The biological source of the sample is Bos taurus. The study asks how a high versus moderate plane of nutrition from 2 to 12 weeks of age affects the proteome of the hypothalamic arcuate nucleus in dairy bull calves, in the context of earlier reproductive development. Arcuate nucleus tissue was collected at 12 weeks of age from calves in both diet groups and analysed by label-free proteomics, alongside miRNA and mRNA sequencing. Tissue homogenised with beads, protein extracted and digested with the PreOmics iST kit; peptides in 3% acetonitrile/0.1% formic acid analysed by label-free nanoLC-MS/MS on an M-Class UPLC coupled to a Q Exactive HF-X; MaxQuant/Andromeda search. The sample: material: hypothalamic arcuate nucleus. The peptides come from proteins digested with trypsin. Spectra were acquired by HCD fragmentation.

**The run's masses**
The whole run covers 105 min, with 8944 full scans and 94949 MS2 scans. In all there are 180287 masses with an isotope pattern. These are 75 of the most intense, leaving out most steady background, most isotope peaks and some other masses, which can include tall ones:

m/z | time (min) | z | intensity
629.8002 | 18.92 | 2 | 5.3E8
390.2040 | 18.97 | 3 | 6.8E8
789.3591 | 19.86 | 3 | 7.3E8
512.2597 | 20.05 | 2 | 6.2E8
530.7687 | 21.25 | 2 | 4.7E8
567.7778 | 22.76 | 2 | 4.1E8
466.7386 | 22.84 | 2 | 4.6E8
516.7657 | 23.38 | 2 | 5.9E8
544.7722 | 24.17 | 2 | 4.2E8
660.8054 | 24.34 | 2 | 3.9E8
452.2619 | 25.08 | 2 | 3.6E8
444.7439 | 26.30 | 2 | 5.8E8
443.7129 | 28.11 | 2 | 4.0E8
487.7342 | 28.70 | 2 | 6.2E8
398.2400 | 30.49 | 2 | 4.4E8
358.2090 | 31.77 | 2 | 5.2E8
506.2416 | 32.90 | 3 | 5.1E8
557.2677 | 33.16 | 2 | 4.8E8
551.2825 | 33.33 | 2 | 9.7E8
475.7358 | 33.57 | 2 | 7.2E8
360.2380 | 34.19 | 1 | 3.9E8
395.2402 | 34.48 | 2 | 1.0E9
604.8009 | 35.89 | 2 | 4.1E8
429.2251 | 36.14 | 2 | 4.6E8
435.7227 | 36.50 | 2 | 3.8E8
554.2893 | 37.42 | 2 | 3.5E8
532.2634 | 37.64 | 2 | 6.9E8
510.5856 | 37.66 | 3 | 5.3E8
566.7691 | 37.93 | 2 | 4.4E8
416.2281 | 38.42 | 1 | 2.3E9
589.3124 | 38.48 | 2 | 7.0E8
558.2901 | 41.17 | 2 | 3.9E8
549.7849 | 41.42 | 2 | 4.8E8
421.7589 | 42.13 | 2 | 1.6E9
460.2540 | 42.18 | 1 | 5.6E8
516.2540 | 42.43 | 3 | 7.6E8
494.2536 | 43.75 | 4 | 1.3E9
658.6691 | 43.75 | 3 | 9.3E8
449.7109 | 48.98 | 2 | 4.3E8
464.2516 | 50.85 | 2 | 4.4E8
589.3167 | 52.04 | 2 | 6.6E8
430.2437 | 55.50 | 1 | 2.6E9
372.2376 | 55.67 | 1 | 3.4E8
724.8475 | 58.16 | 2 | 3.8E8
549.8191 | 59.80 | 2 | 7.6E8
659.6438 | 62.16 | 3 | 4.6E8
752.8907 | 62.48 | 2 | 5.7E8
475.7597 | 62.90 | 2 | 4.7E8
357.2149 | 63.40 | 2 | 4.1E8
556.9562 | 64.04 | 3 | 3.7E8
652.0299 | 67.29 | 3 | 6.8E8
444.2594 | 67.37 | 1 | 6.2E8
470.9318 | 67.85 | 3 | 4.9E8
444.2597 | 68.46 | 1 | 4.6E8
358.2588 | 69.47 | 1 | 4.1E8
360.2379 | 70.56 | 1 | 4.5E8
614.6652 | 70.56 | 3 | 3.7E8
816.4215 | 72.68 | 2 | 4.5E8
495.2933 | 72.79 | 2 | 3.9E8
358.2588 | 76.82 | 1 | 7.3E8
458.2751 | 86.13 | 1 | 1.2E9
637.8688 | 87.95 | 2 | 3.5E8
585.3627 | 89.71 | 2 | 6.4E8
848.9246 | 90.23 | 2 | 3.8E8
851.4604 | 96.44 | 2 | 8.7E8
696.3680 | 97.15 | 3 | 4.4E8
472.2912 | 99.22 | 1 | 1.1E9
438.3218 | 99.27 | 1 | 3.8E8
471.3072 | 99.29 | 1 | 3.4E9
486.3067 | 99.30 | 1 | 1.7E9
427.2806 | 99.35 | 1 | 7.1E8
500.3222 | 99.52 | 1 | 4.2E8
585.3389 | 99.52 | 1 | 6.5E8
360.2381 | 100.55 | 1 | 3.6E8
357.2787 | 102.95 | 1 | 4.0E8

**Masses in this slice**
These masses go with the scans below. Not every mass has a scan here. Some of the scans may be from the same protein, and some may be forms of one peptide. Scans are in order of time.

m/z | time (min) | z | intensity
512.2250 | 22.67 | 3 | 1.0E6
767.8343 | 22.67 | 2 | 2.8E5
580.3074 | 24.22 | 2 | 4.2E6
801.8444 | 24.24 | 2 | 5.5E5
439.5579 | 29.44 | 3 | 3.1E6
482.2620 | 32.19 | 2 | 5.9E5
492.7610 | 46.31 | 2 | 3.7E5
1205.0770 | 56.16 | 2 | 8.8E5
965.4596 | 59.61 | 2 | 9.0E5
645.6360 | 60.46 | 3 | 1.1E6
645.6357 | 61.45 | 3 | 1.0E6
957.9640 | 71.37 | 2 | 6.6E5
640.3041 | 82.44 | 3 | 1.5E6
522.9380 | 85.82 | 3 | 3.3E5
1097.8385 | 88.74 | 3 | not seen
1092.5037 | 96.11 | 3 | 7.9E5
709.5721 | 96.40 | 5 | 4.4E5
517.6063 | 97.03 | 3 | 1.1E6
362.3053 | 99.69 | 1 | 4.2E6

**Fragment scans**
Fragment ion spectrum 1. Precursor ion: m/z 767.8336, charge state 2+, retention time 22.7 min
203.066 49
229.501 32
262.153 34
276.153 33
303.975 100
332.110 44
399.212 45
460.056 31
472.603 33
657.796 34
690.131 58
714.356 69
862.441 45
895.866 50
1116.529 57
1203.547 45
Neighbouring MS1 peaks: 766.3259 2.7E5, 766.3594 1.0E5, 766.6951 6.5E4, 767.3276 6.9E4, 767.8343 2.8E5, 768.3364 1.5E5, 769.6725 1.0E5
Labelled peaks:
  262.15 y2 +SR
  399.21 y3 +H
  714.36 y6 +SEV
  1116.53 y10
  1203.55 y11 +S
  203.07 b2 +SD
  332.11 b3 +E
  657.80 y12-H2O 2+
Proposed peptide: SDESDSSLSEVHSR
Estimated probability: 90%
Source protein: a variant or close relative of Kinesin-like protein KIF21A (KIF21A, A0AAA9S5G5)

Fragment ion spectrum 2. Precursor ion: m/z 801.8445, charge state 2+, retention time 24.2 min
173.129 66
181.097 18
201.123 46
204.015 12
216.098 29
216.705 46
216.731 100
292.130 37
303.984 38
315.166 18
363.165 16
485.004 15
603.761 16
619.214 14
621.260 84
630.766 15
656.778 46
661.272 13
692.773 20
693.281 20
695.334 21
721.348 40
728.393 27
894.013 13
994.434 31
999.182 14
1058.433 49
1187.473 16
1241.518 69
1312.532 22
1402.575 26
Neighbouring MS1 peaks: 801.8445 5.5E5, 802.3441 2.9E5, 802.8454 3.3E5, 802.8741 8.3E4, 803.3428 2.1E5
Labelled peaks:
  1058.43 y8
  1187.47 y9 +E
  1402.58 y11 +NT
  201.12 b2 +TV
  315.17 b3 +N
  994.43 y8-CH4SO
  692.77 y11-H2O 2+
  693.28 y11-NH3 2+
  173.13 a2
Proposed peptide: TVNTESEM[Oxidation]M[Oxidation]QC[Carbamidomethyl]LK
Estimated probability: 90%
Source protein: Kinesin-like protein KIF21A (KIF21A, A0AAA9S5G5)

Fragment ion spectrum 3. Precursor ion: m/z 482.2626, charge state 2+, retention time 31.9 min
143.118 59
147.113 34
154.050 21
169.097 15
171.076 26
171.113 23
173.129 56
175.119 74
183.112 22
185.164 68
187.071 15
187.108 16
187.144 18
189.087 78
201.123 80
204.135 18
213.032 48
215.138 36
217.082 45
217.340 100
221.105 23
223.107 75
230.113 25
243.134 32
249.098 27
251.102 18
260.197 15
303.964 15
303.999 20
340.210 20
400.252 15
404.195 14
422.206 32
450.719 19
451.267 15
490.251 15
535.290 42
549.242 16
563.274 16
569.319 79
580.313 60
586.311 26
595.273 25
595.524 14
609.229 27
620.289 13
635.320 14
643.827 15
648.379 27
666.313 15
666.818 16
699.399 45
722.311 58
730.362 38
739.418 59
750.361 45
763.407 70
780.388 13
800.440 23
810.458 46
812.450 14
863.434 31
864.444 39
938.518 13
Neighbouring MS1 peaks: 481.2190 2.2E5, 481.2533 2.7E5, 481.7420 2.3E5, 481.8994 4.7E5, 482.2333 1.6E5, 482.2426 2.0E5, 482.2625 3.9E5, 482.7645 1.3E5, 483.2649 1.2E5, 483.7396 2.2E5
Labelled peaks:
  147.11 y1 +K
  422.21 y3 +M[Oxidation]Q
  535.29 y4 +I
  648.38 y5 +I
  763.41 y6 +D
  864.44 y7 +T
  201.12 b2 +VT
  404.20 y3-H2O
  699.40 y6-CH4SO
  183.11 b2-H2O
  173.13 a2
Proposed peptide: VTDIIM[Oxidation]QK
Estimated probability: 99%
Source protein: Kinesin-like protein KIF21A (KIF21A, A0AAA9S5G5)

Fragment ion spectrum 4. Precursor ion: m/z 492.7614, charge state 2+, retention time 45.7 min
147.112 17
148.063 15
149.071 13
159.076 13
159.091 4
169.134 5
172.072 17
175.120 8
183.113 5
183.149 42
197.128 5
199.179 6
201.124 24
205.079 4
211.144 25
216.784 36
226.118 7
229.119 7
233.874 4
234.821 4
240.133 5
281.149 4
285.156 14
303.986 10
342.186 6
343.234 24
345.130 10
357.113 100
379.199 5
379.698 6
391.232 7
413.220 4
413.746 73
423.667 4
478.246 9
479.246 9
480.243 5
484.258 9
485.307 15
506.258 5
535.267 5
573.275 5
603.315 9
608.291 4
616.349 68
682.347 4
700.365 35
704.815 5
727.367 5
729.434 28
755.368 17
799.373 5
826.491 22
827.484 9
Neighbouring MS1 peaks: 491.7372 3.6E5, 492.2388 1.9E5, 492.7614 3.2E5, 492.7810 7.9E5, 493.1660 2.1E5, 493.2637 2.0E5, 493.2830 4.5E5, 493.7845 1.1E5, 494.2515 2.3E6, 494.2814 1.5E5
Labelled peaks:
  147.11 y1 +K
  506.26 y4 +PDF
  603.32 y5 +P
  700.37 y6 +P
  172.07 b2 +NG
  285.16 b3 +L
  682.35 y6-H2O
Proposed peptide: NGLPPPDFK
Estimated probability: 90%
Source protein: Kinesin-like protein KIF21A (KIF21A, A0AAA9S5G5)
Another precursor seems to contribute: SAPLMAAPVK (2+), giving b2 159.08, y3 343.23, y5 485.31, y6 616.35, y7 729.43

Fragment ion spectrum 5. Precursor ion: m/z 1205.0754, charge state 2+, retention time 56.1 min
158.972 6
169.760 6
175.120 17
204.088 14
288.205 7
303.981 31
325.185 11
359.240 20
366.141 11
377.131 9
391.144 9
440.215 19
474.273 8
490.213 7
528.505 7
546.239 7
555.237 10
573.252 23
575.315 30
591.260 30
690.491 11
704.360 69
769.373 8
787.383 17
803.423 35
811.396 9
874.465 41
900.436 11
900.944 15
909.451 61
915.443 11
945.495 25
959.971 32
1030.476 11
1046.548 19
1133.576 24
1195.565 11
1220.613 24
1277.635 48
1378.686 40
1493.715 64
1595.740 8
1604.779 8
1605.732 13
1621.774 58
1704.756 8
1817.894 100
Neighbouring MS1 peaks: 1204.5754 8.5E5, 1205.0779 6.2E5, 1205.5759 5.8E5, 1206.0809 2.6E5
Labelled peaks:
  175.12 y1 +R
  288.21 y2 +L
  359.24 y3 +A
  474.27 y4 +D
  575.32 y5 +T
  704.36 y6 +E
  803.42 y7 +V
  874.47 y8 +A
  945.50 y9 +A
  1046.55 y10 +T
  1133.58 y11 +S
  1220.61 y12 +S
  1277.64 y13 +G
  1378.69 y14 +T
  1493.72 y15 +D
  1621.77 y16 +Q
  811.40 y16 2+
  1817.89 y18 +PV
  909.45 y18 2+
  959.97 y19 2+ +T
  490.21 b5
  591.26 b6 +T
  787.38 b8 +PV
  915.44 b9 +Q
  1030.48 b10 +D
  1605.73 b17
  900.44 y18-H2O 2+
  900.94 y18-NH3 2+
  573.25 b6-H2O
  769.37 b8-H2O
  1195.57 precursor-H2O 2+
  325.19 PVQ internal
  377.13 SSSD internal
  391.14 SSDT internal
  440.22 PVQD internal
Proposed peptide: LSSSDTPVQDTGSSTAAVETDALR via the M+1 peak
Estimated probability: 99%
Source protein: Kinesin-like protein KIF21A (KIF21A, A0AAA9S5G5)

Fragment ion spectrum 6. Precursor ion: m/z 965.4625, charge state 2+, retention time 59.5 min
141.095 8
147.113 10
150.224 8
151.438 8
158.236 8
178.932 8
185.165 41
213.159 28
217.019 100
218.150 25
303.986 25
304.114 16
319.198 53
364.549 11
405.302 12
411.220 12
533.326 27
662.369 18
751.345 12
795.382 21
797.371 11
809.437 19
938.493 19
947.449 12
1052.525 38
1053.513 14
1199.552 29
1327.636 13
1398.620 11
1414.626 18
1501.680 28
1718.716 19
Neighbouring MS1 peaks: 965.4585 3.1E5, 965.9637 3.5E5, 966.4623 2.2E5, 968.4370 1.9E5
Labelled peaks:
  147.11 y1 +K
  218.15 y2 +A
  319.20 y3 +T
  533.33 y5 +TL
  662.37 y6 +E
  809.44 y7 +F
  938.49 y8 +E
  1052.53 y9 +N
  1199.55 y10 +M[Oxidation]
  1327.64 y11 +Q
  1501.68 y13 +SS
  751.35 y13 2+
  213.16 b2 +VI
  411.22 b4-H2O
  185.17 a2
  304.11 SES internal
Proposed peptide: VISESSQM[Oxidation]NEFETLTAK
Estimated probability: 99%
Source protein: Kinesin-like protein KIF21A (KIF21A, A0AAA9S5G5)

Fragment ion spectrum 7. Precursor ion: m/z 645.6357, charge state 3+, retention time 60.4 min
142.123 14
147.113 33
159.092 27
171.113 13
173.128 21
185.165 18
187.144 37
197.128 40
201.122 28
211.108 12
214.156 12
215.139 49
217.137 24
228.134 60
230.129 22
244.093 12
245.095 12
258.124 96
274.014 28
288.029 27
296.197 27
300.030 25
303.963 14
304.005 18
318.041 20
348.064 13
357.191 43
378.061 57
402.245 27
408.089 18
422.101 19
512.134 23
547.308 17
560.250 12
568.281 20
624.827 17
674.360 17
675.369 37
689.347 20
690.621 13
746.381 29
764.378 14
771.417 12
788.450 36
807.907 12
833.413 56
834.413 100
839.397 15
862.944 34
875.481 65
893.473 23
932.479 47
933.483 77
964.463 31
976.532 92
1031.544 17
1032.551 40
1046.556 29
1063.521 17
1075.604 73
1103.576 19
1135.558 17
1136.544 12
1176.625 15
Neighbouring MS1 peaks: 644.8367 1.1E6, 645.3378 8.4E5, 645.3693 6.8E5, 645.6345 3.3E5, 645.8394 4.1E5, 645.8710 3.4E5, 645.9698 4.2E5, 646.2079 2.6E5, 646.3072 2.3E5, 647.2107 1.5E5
Labelled peaks:
  147.11 y1 +K
  674.36 y5
  1135.56 y9
  568.28 y9 2+
  624.83 y10 2+ +I
  689.35 y11 2+ +E
  839.40 y14 2+ +GNE
Proposed peptide: AGEGNEEISNM[Oxidation]IHNYIK
Estimated probability: 90%
Source protein: Kinesin-like protein KIF21A (KIF21A, A0AAA9S5G5)
Another precursor seems to contribute: WAVVSGATDGIGR (2+), giving b2 258.12, b3 357.19, y4 402.25, y8 746.38, y9 833.41, y10 932.48, y11 1031.54

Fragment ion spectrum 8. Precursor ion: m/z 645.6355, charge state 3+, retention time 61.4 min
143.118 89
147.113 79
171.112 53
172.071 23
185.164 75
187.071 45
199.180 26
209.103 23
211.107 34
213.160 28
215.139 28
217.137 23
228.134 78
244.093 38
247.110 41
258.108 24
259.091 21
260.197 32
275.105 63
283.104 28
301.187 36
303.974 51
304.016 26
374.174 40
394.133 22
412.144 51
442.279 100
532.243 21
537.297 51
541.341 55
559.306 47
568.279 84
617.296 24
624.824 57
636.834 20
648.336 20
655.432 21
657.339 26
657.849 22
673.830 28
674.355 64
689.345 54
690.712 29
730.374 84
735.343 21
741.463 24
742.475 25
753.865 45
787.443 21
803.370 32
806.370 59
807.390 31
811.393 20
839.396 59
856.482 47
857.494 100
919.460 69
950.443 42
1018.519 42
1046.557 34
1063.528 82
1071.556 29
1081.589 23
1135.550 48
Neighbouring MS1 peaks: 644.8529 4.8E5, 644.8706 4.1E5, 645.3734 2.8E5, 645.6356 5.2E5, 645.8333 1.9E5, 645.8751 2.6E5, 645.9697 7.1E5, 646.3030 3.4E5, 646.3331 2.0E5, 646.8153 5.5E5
Same precursor as scan 7. The peaks in common include scan 7's y1, y5, y9, y9 2+, y10 2+, y11 2+ and y14 2+.
Labelled peaks:
  147.11 y1 +K
  260.20 y2 +I
  537.30 y4 +NY
  674.36 y5 +H
  787.44 y6 +I
  1135.55 y9 +SNM[Oxidation]
  568.28 y9 2+
  624.82 y10 2+ +I
  689.35 y11 2+ +E
  753.87 y12 2+ +E
  839.40 y14 2+ +GN
  258.11 b3 +AGE
  657.34 y5-NH3
  1071.56 y9-CH4SO
  412.14 b5-NH3
  244.09 GEG internal
Proposed peptide: AGEGNEEISNM[Oxidation]IHNYIK
Estimated probability: 99%
Source protein: Kinesin-like protein KIF21A (KIF21A, A0AAA9S5G5)

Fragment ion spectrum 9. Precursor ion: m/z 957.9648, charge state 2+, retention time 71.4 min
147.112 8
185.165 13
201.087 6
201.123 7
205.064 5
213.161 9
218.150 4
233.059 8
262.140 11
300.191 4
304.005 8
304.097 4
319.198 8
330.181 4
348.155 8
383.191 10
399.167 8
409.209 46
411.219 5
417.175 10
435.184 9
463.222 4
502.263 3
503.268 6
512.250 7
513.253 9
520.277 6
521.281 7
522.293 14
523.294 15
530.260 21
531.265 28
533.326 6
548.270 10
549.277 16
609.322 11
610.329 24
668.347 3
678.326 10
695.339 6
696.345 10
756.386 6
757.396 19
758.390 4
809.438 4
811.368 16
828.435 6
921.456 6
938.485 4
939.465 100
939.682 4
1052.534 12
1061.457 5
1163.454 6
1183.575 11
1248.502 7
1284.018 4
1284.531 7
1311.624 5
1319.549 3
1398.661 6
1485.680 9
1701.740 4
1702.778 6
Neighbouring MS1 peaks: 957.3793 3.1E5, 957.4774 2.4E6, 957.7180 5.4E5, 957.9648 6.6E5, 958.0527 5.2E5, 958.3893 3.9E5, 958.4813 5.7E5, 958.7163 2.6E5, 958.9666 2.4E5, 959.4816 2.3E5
Labelled peaks:
  147.11 y1 +K
  218.15 y2 +A
  319.20 y3 +T
  533.33 y5 +TL
  809.44 y7 +FE
  938.49 y8 +E
  1052.53 y9 +N
  1183.58 y10 +M
  1311.62 y11 +Q
  1398.66 y12 +S
  1485.68 y13 +S
  1701.74 y15 +SE
  213.16 b2 +VI
  300.19 b3 +S
  201.12 y2-NH3
  921.46 y8-NH3
  411.22 b4-H2O
  185.17 a2
Proposed peptide: VISESSQMNEFETLTAK via the M+1 peak
Estimated probability: 99%
Source protein: Kinesin-like protein KIF21A (KIF21A, A0AAA9S5G5)

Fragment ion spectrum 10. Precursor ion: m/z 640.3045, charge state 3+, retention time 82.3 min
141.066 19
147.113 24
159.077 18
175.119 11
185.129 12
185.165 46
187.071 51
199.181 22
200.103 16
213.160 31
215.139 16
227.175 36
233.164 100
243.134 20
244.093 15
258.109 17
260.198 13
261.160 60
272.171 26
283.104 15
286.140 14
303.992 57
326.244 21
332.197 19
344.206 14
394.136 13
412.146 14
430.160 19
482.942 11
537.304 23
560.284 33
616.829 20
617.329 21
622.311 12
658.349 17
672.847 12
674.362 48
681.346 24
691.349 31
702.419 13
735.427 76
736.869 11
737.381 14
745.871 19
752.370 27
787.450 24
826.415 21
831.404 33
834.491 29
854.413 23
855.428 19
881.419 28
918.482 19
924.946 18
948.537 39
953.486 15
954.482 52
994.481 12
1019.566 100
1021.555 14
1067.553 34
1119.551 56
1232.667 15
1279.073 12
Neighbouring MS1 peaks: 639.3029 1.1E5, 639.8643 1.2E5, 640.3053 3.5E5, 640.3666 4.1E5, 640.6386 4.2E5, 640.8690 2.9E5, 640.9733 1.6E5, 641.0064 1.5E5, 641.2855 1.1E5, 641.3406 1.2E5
Relative to scan 8, the neutral mass is about 15.99 Da lighter. Recurring here: that scan's b3, y1, y2, y4, y5 and y6. Moved by the same mass, divided by the ion's charge: that scan's y9 to 1119.55, y9 2+ to 560.28, y10 2+ to 616.83, y11 2+ to 681.35, y12 2+ to 745.87.
Labelled peaks:
  147.11 y1 +K
  260.20 y2 +I
  537.30 y4 +NY
  674.36 y5 +H
  787.45 y6 +I
  918.48 y7 +M
  1119.55 y9 +SN
  560.28 y9 2+
  616.83 y10 2+ +I
  681.35 y11 2+ +E
  745.87 y12 2+ +E
  831.40 y14 2+ +GN
  258.11 b3 +AGE
  736.87 y12-H2O 2+
  412.15 b5-NH3
  244.09 GEG internal
  430.16 EGNE internal
  617.33 y10 2+ isotope
Proposed peptide: AGEGNEEISNMIHNYIK
Estimated probability: 99%
Source protein: Kinesin-like protein KIF21A (KIF21A, A0AAA9S5G5)
Another precursor seems to contribute: FLANVSTVLTSK (2+), giving b2 261.16, b3 332.20, y7 735.43, y8 834.49, y9 948.54

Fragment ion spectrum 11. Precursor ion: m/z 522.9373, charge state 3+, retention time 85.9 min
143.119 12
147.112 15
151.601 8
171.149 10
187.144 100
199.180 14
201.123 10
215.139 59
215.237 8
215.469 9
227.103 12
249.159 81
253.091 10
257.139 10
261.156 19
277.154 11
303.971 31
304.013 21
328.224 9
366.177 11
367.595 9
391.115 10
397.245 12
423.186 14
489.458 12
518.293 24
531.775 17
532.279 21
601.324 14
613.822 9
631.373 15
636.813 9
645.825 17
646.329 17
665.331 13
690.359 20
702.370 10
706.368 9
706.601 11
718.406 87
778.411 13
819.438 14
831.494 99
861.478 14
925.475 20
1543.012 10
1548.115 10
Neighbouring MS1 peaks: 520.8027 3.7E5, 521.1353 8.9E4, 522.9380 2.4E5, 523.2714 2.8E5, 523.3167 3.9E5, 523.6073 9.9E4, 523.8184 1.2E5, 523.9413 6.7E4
Labelled peaks:
  147.11 y1 +K
  261.16 y2 +N
  665.33 y6
  778.41 y7 +L
  925.48 y8 +F
  531.78 y9 2+ +H
  645.83 y11 2+ +LD
  702.37 y12 2+ +L
  277.15 b2 +YL
  861.48 y8-CH4SO
  636.81 y11-H2O 2+
  249.16 a2
  366.18 LDH internal
  532.28 y9 2+ isotope
  646.33 y11 2+ isotope
Proposed peptide: YLLDHFLSM[Oxidation]GINK
Estimated probability: 98%
Source protein: Kinesin-like protein KIF21A (KIF21A, A0AAA9S5G5)
Another precursor seems to contribute: TLISILTER (2+), giving b2 215.14, b3 328.22, y4 518.29, y5 631.37, y6 718.41, y7 831.49

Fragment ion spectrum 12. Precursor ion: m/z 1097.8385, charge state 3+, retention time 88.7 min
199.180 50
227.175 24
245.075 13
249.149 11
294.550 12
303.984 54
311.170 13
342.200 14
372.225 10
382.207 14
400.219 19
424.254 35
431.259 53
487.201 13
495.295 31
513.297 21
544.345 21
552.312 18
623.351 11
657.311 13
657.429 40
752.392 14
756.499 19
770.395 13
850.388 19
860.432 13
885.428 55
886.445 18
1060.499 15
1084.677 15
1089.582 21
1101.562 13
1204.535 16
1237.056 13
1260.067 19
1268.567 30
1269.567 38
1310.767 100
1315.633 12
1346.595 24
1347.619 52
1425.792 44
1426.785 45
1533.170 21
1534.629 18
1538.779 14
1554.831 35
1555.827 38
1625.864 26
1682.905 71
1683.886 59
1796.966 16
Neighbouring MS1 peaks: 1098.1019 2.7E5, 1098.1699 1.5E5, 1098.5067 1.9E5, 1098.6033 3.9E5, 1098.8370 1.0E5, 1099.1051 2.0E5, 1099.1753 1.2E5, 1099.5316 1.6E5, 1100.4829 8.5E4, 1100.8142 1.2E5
Labelled peaks:
  860.43 y7
  1101.56 y9 +LQ
  850.39 y14 2+
  1268.57 y21 2+
  1346.60 y23 2+ +GV
  1533.17 y26 2+ +DEE
  227.18 b2 +II
  342.20 b3 +D
  657.31 b6 +EEG
  885.43 b8 +VE
  1260.07 y21-NH3 2+
  199.18 a2
  487.20 IDEE internal
Proposed peptide: IIDEEGVESINDMFHENAM[Oxidation]LQTENNNLR
Estimated probability: 85%
Source protein: Kinesin-like protein KIF21A (KIF21A, A0AAA9S5G5)

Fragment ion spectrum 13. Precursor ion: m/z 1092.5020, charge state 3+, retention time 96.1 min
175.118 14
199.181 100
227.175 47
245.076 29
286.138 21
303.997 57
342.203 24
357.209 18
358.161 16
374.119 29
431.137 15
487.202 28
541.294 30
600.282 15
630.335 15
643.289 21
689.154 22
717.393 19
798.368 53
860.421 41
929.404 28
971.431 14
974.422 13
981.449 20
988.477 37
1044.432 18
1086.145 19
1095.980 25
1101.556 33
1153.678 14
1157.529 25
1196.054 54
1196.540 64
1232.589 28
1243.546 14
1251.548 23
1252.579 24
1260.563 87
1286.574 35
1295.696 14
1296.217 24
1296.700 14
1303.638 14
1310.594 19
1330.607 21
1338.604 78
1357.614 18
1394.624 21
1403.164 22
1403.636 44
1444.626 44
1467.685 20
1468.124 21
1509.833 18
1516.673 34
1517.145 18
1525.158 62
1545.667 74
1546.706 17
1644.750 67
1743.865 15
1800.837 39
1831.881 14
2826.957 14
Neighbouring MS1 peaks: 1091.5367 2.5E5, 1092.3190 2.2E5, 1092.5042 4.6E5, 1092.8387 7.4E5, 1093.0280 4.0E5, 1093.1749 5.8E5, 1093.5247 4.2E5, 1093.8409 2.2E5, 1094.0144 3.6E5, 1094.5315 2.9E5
Against scan 12, this peptide measures about 16.01 Da lighter. Shared peaks include that scan's b2, b3, y7 and y9. Moved by the same mass, divided by the ion's charge: scan 12's y21 2+ to 1260.56, y23 2+ to 1338.60, y26 2+ to 1525.16.
Labelled peaks:
  175.12 y1 +R
  630.34 y5
  860.42 y7 +TE
  988.48 y8 +Q
  1101.56 y9 +L
  1232.59 y10 +M
  1303.64 y11 +A
  1546.71 y13 +EN
  981.45 y16 2+ +MFH
  1095.98 y18 2+ +ND
  1196.05 y20 2+ +SI
  1260.56 y21 2+ +E
  1338.60 y23 2+ +GV
  1525.16 y26 2+ +DEE
  227.18 b2 +II
  342.20 b3 +D
  600.28 b5 +EE
  1251.55 y21-H2O 2+
  1394.62 y24-NH3 2+
  199.18 a2
  245.08 DE internal
  358.16 IDE internal
  374.12 DEE internal
  431.14 DEEG internal
  487.20 IDEE internal
Proposed peptide: IIDEEGVESINDMFHENAMLQTENNNLR
Estimated probability: 99%
Source protein: Kinesin-like protein KIF21A (KIF21A, A0AAA9S5G5)
Another precursor seems to contribute: VEGVGVVTSAELDMPFYEDK (2+), giving b3 286.14, b6 541.29, y6 798.37, y7 929.40, y8 1044.43, y12 1444.63, y13 1545.67, y14 1644.75, y16 1800.84

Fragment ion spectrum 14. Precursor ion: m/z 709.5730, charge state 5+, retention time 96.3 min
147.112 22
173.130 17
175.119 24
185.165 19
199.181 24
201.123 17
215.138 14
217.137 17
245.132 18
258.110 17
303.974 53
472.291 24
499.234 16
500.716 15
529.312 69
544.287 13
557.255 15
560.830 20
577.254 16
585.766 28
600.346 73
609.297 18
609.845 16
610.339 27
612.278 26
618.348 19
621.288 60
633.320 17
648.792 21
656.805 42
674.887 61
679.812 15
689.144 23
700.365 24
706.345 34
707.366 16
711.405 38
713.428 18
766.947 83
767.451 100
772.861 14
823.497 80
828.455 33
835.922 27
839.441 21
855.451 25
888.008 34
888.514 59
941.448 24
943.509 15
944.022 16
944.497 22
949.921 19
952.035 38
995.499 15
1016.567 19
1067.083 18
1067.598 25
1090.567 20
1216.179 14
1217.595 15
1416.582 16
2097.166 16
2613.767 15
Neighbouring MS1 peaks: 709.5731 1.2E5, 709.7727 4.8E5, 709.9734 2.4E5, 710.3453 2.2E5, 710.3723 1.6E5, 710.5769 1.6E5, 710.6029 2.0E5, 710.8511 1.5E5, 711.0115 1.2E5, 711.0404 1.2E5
Labelled peaks:
  175.12 y1 +R
  560.83 y9 2+
  618.35 y10 2+ +D
  674.89 y11 2+ +L
  766.95 y13 2+ +LA
  823.50 y14 2+ +L
  888.01 y15 2+ +E
  952.04 y16 2+ +Q
  1016.57 y17 2+ +E
  1067.08 y18 2+ +T
  1216.18 y22 2+
  944.50 y26 3+
  500.72 b10 2+
  557.26 b11 2+ +I
  585.77 b12 2+ +G
  621.29 b13 2+ +A
  656.81 b14 2+ +A
  706.35 b15 2+ +V
  949.92 b19 2+
  888.51 y7-H2O
  609.85 y10-NH3 2+
  577.25 b12-NH3 2+
  612.28 b13-H2O 2+
  201.12 VT internal
  215.14 TI internal
  258.11 EQ internal
  767.45 y13 2+ isotope
Proposed peptide: QAPHHAADDGIGAAVTEQELLALDTIRPEHVLR
Estimated probability: 99%
Source protein: Unc-119 lipid binding chaperone B (UNC119B, A0ABI0NQL8)

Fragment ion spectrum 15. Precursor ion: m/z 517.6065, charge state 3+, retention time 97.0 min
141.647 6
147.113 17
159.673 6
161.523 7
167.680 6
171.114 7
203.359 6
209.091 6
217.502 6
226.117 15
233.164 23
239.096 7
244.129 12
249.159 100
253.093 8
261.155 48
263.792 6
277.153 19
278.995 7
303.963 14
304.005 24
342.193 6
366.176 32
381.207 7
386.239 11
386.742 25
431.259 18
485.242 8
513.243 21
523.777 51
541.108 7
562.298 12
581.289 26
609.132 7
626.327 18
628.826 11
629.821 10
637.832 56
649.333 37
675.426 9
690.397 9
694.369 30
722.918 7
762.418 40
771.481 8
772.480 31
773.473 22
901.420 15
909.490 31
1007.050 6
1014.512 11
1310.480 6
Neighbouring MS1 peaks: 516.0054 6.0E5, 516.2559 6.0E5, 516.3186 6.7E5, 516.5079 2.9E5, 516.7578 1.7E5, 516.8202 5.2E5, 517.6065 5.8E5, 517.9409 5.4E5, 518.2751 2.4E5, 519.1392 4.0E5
Against scan 11, the neutral mass is about 15.99 Da lighter. Shared peaks include that scan's b2, y1 and y2. Shifted by that mass, divided by the ion's charge: scan 11's y6 to 649.33, y7 to 762.42, y8 to 909.49, y9 2+ to 523.78, y11 2+ to 637.83.
Labelled peaks:
  147.11 y1 +K
  261.16 y2 +N
  431.26 y4 +GI
  562.30 y5 +M
  649.33 y6 +S
  762.42 y7 +L
  909.49 y8 +F
  523.78 y9 2+ +H
  581.29 y10 2+ +D
  637.83 y11 2+ +L
  694.37 y12 2+ +L
  277.15 b2 +YL
  244.13 y2-NH3
  628.83 y11-H2O 2+
  249.16 a2
  171.11 GI internal
  253.09 DH internal
  366.18 LDH internal
  513.24 LDHF internal
Proposed peptide: YLLDHFLSMGINK
Estimated probability: 99%
Source protein: Kinesin-like protein KIF21A (KIF21A, A0AAA9S5G5)

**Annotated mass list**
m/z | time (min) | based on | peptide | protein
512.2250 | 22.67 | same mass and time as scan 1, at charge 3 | SDESDSSLSEVHSR | a variant or close relative of KIF21A
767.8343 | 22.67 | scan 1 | SDESDSSLSEVHSR | a variant or close relative of KIF21A
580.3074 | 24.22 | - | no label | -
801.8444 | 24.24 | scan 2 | TVNTESEM[Oxidation]M[Oxidation]QC[Carbamidomethyl]LK | KIF21A
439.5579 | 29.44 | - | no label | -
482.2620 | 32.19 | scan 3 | VTDIIM[Oxidation]QK | KIF21A
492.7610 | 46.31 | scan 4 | NGLPPPDFK | KIF21A
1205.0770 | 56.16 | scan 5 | LSSSDTPVQDTGSSTAAVETDALR via the M+1 peak | KIF21A
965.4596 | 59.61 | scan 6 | VISESSQM[Oxidation]NEFETLTAK | KIF21A
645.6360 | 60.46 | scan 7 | AGEGNEEISNM[Oxidation]IHNYIK | KIF21A
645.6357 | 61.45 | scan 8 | AGEGNEEISNM[Oxidation]IHNYIK | KIF21A
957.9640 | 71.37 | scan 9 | VISESSQMNEFETLTAK via the M+1 peak | KIF21A
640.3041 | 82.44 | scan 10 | AGEGNEEISNMIHNYIK | KIF21A
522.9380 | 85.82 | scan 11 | YLLDHFLSM[Oxidation]GINK | KIF21A
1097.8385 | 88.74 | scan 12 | IIDEEGVESINDMFHENAM[Oxidation]LQTENNNLR | KIF21A
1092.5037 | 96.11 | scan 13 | IIDEEGVESINDMFHENAMLQTENNNLR | KIF21A
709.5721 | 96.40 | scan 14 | QAPHHAADDGIGAAVTEQELLALDTIRPEHVLR | UNC119B
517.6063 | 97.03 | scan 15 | YLLDHFLSMGINK | KIF21A
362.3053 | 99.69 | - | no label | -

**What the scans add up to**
- Scans 1, 2, 3, 4, 5, 6, 7, 8, 9, 10, 11, 12, 13 and 15: 9 peptides of Kinesin-like protein KIF21A (KIF21A, A0AAA9S5G5) or of its close relatives.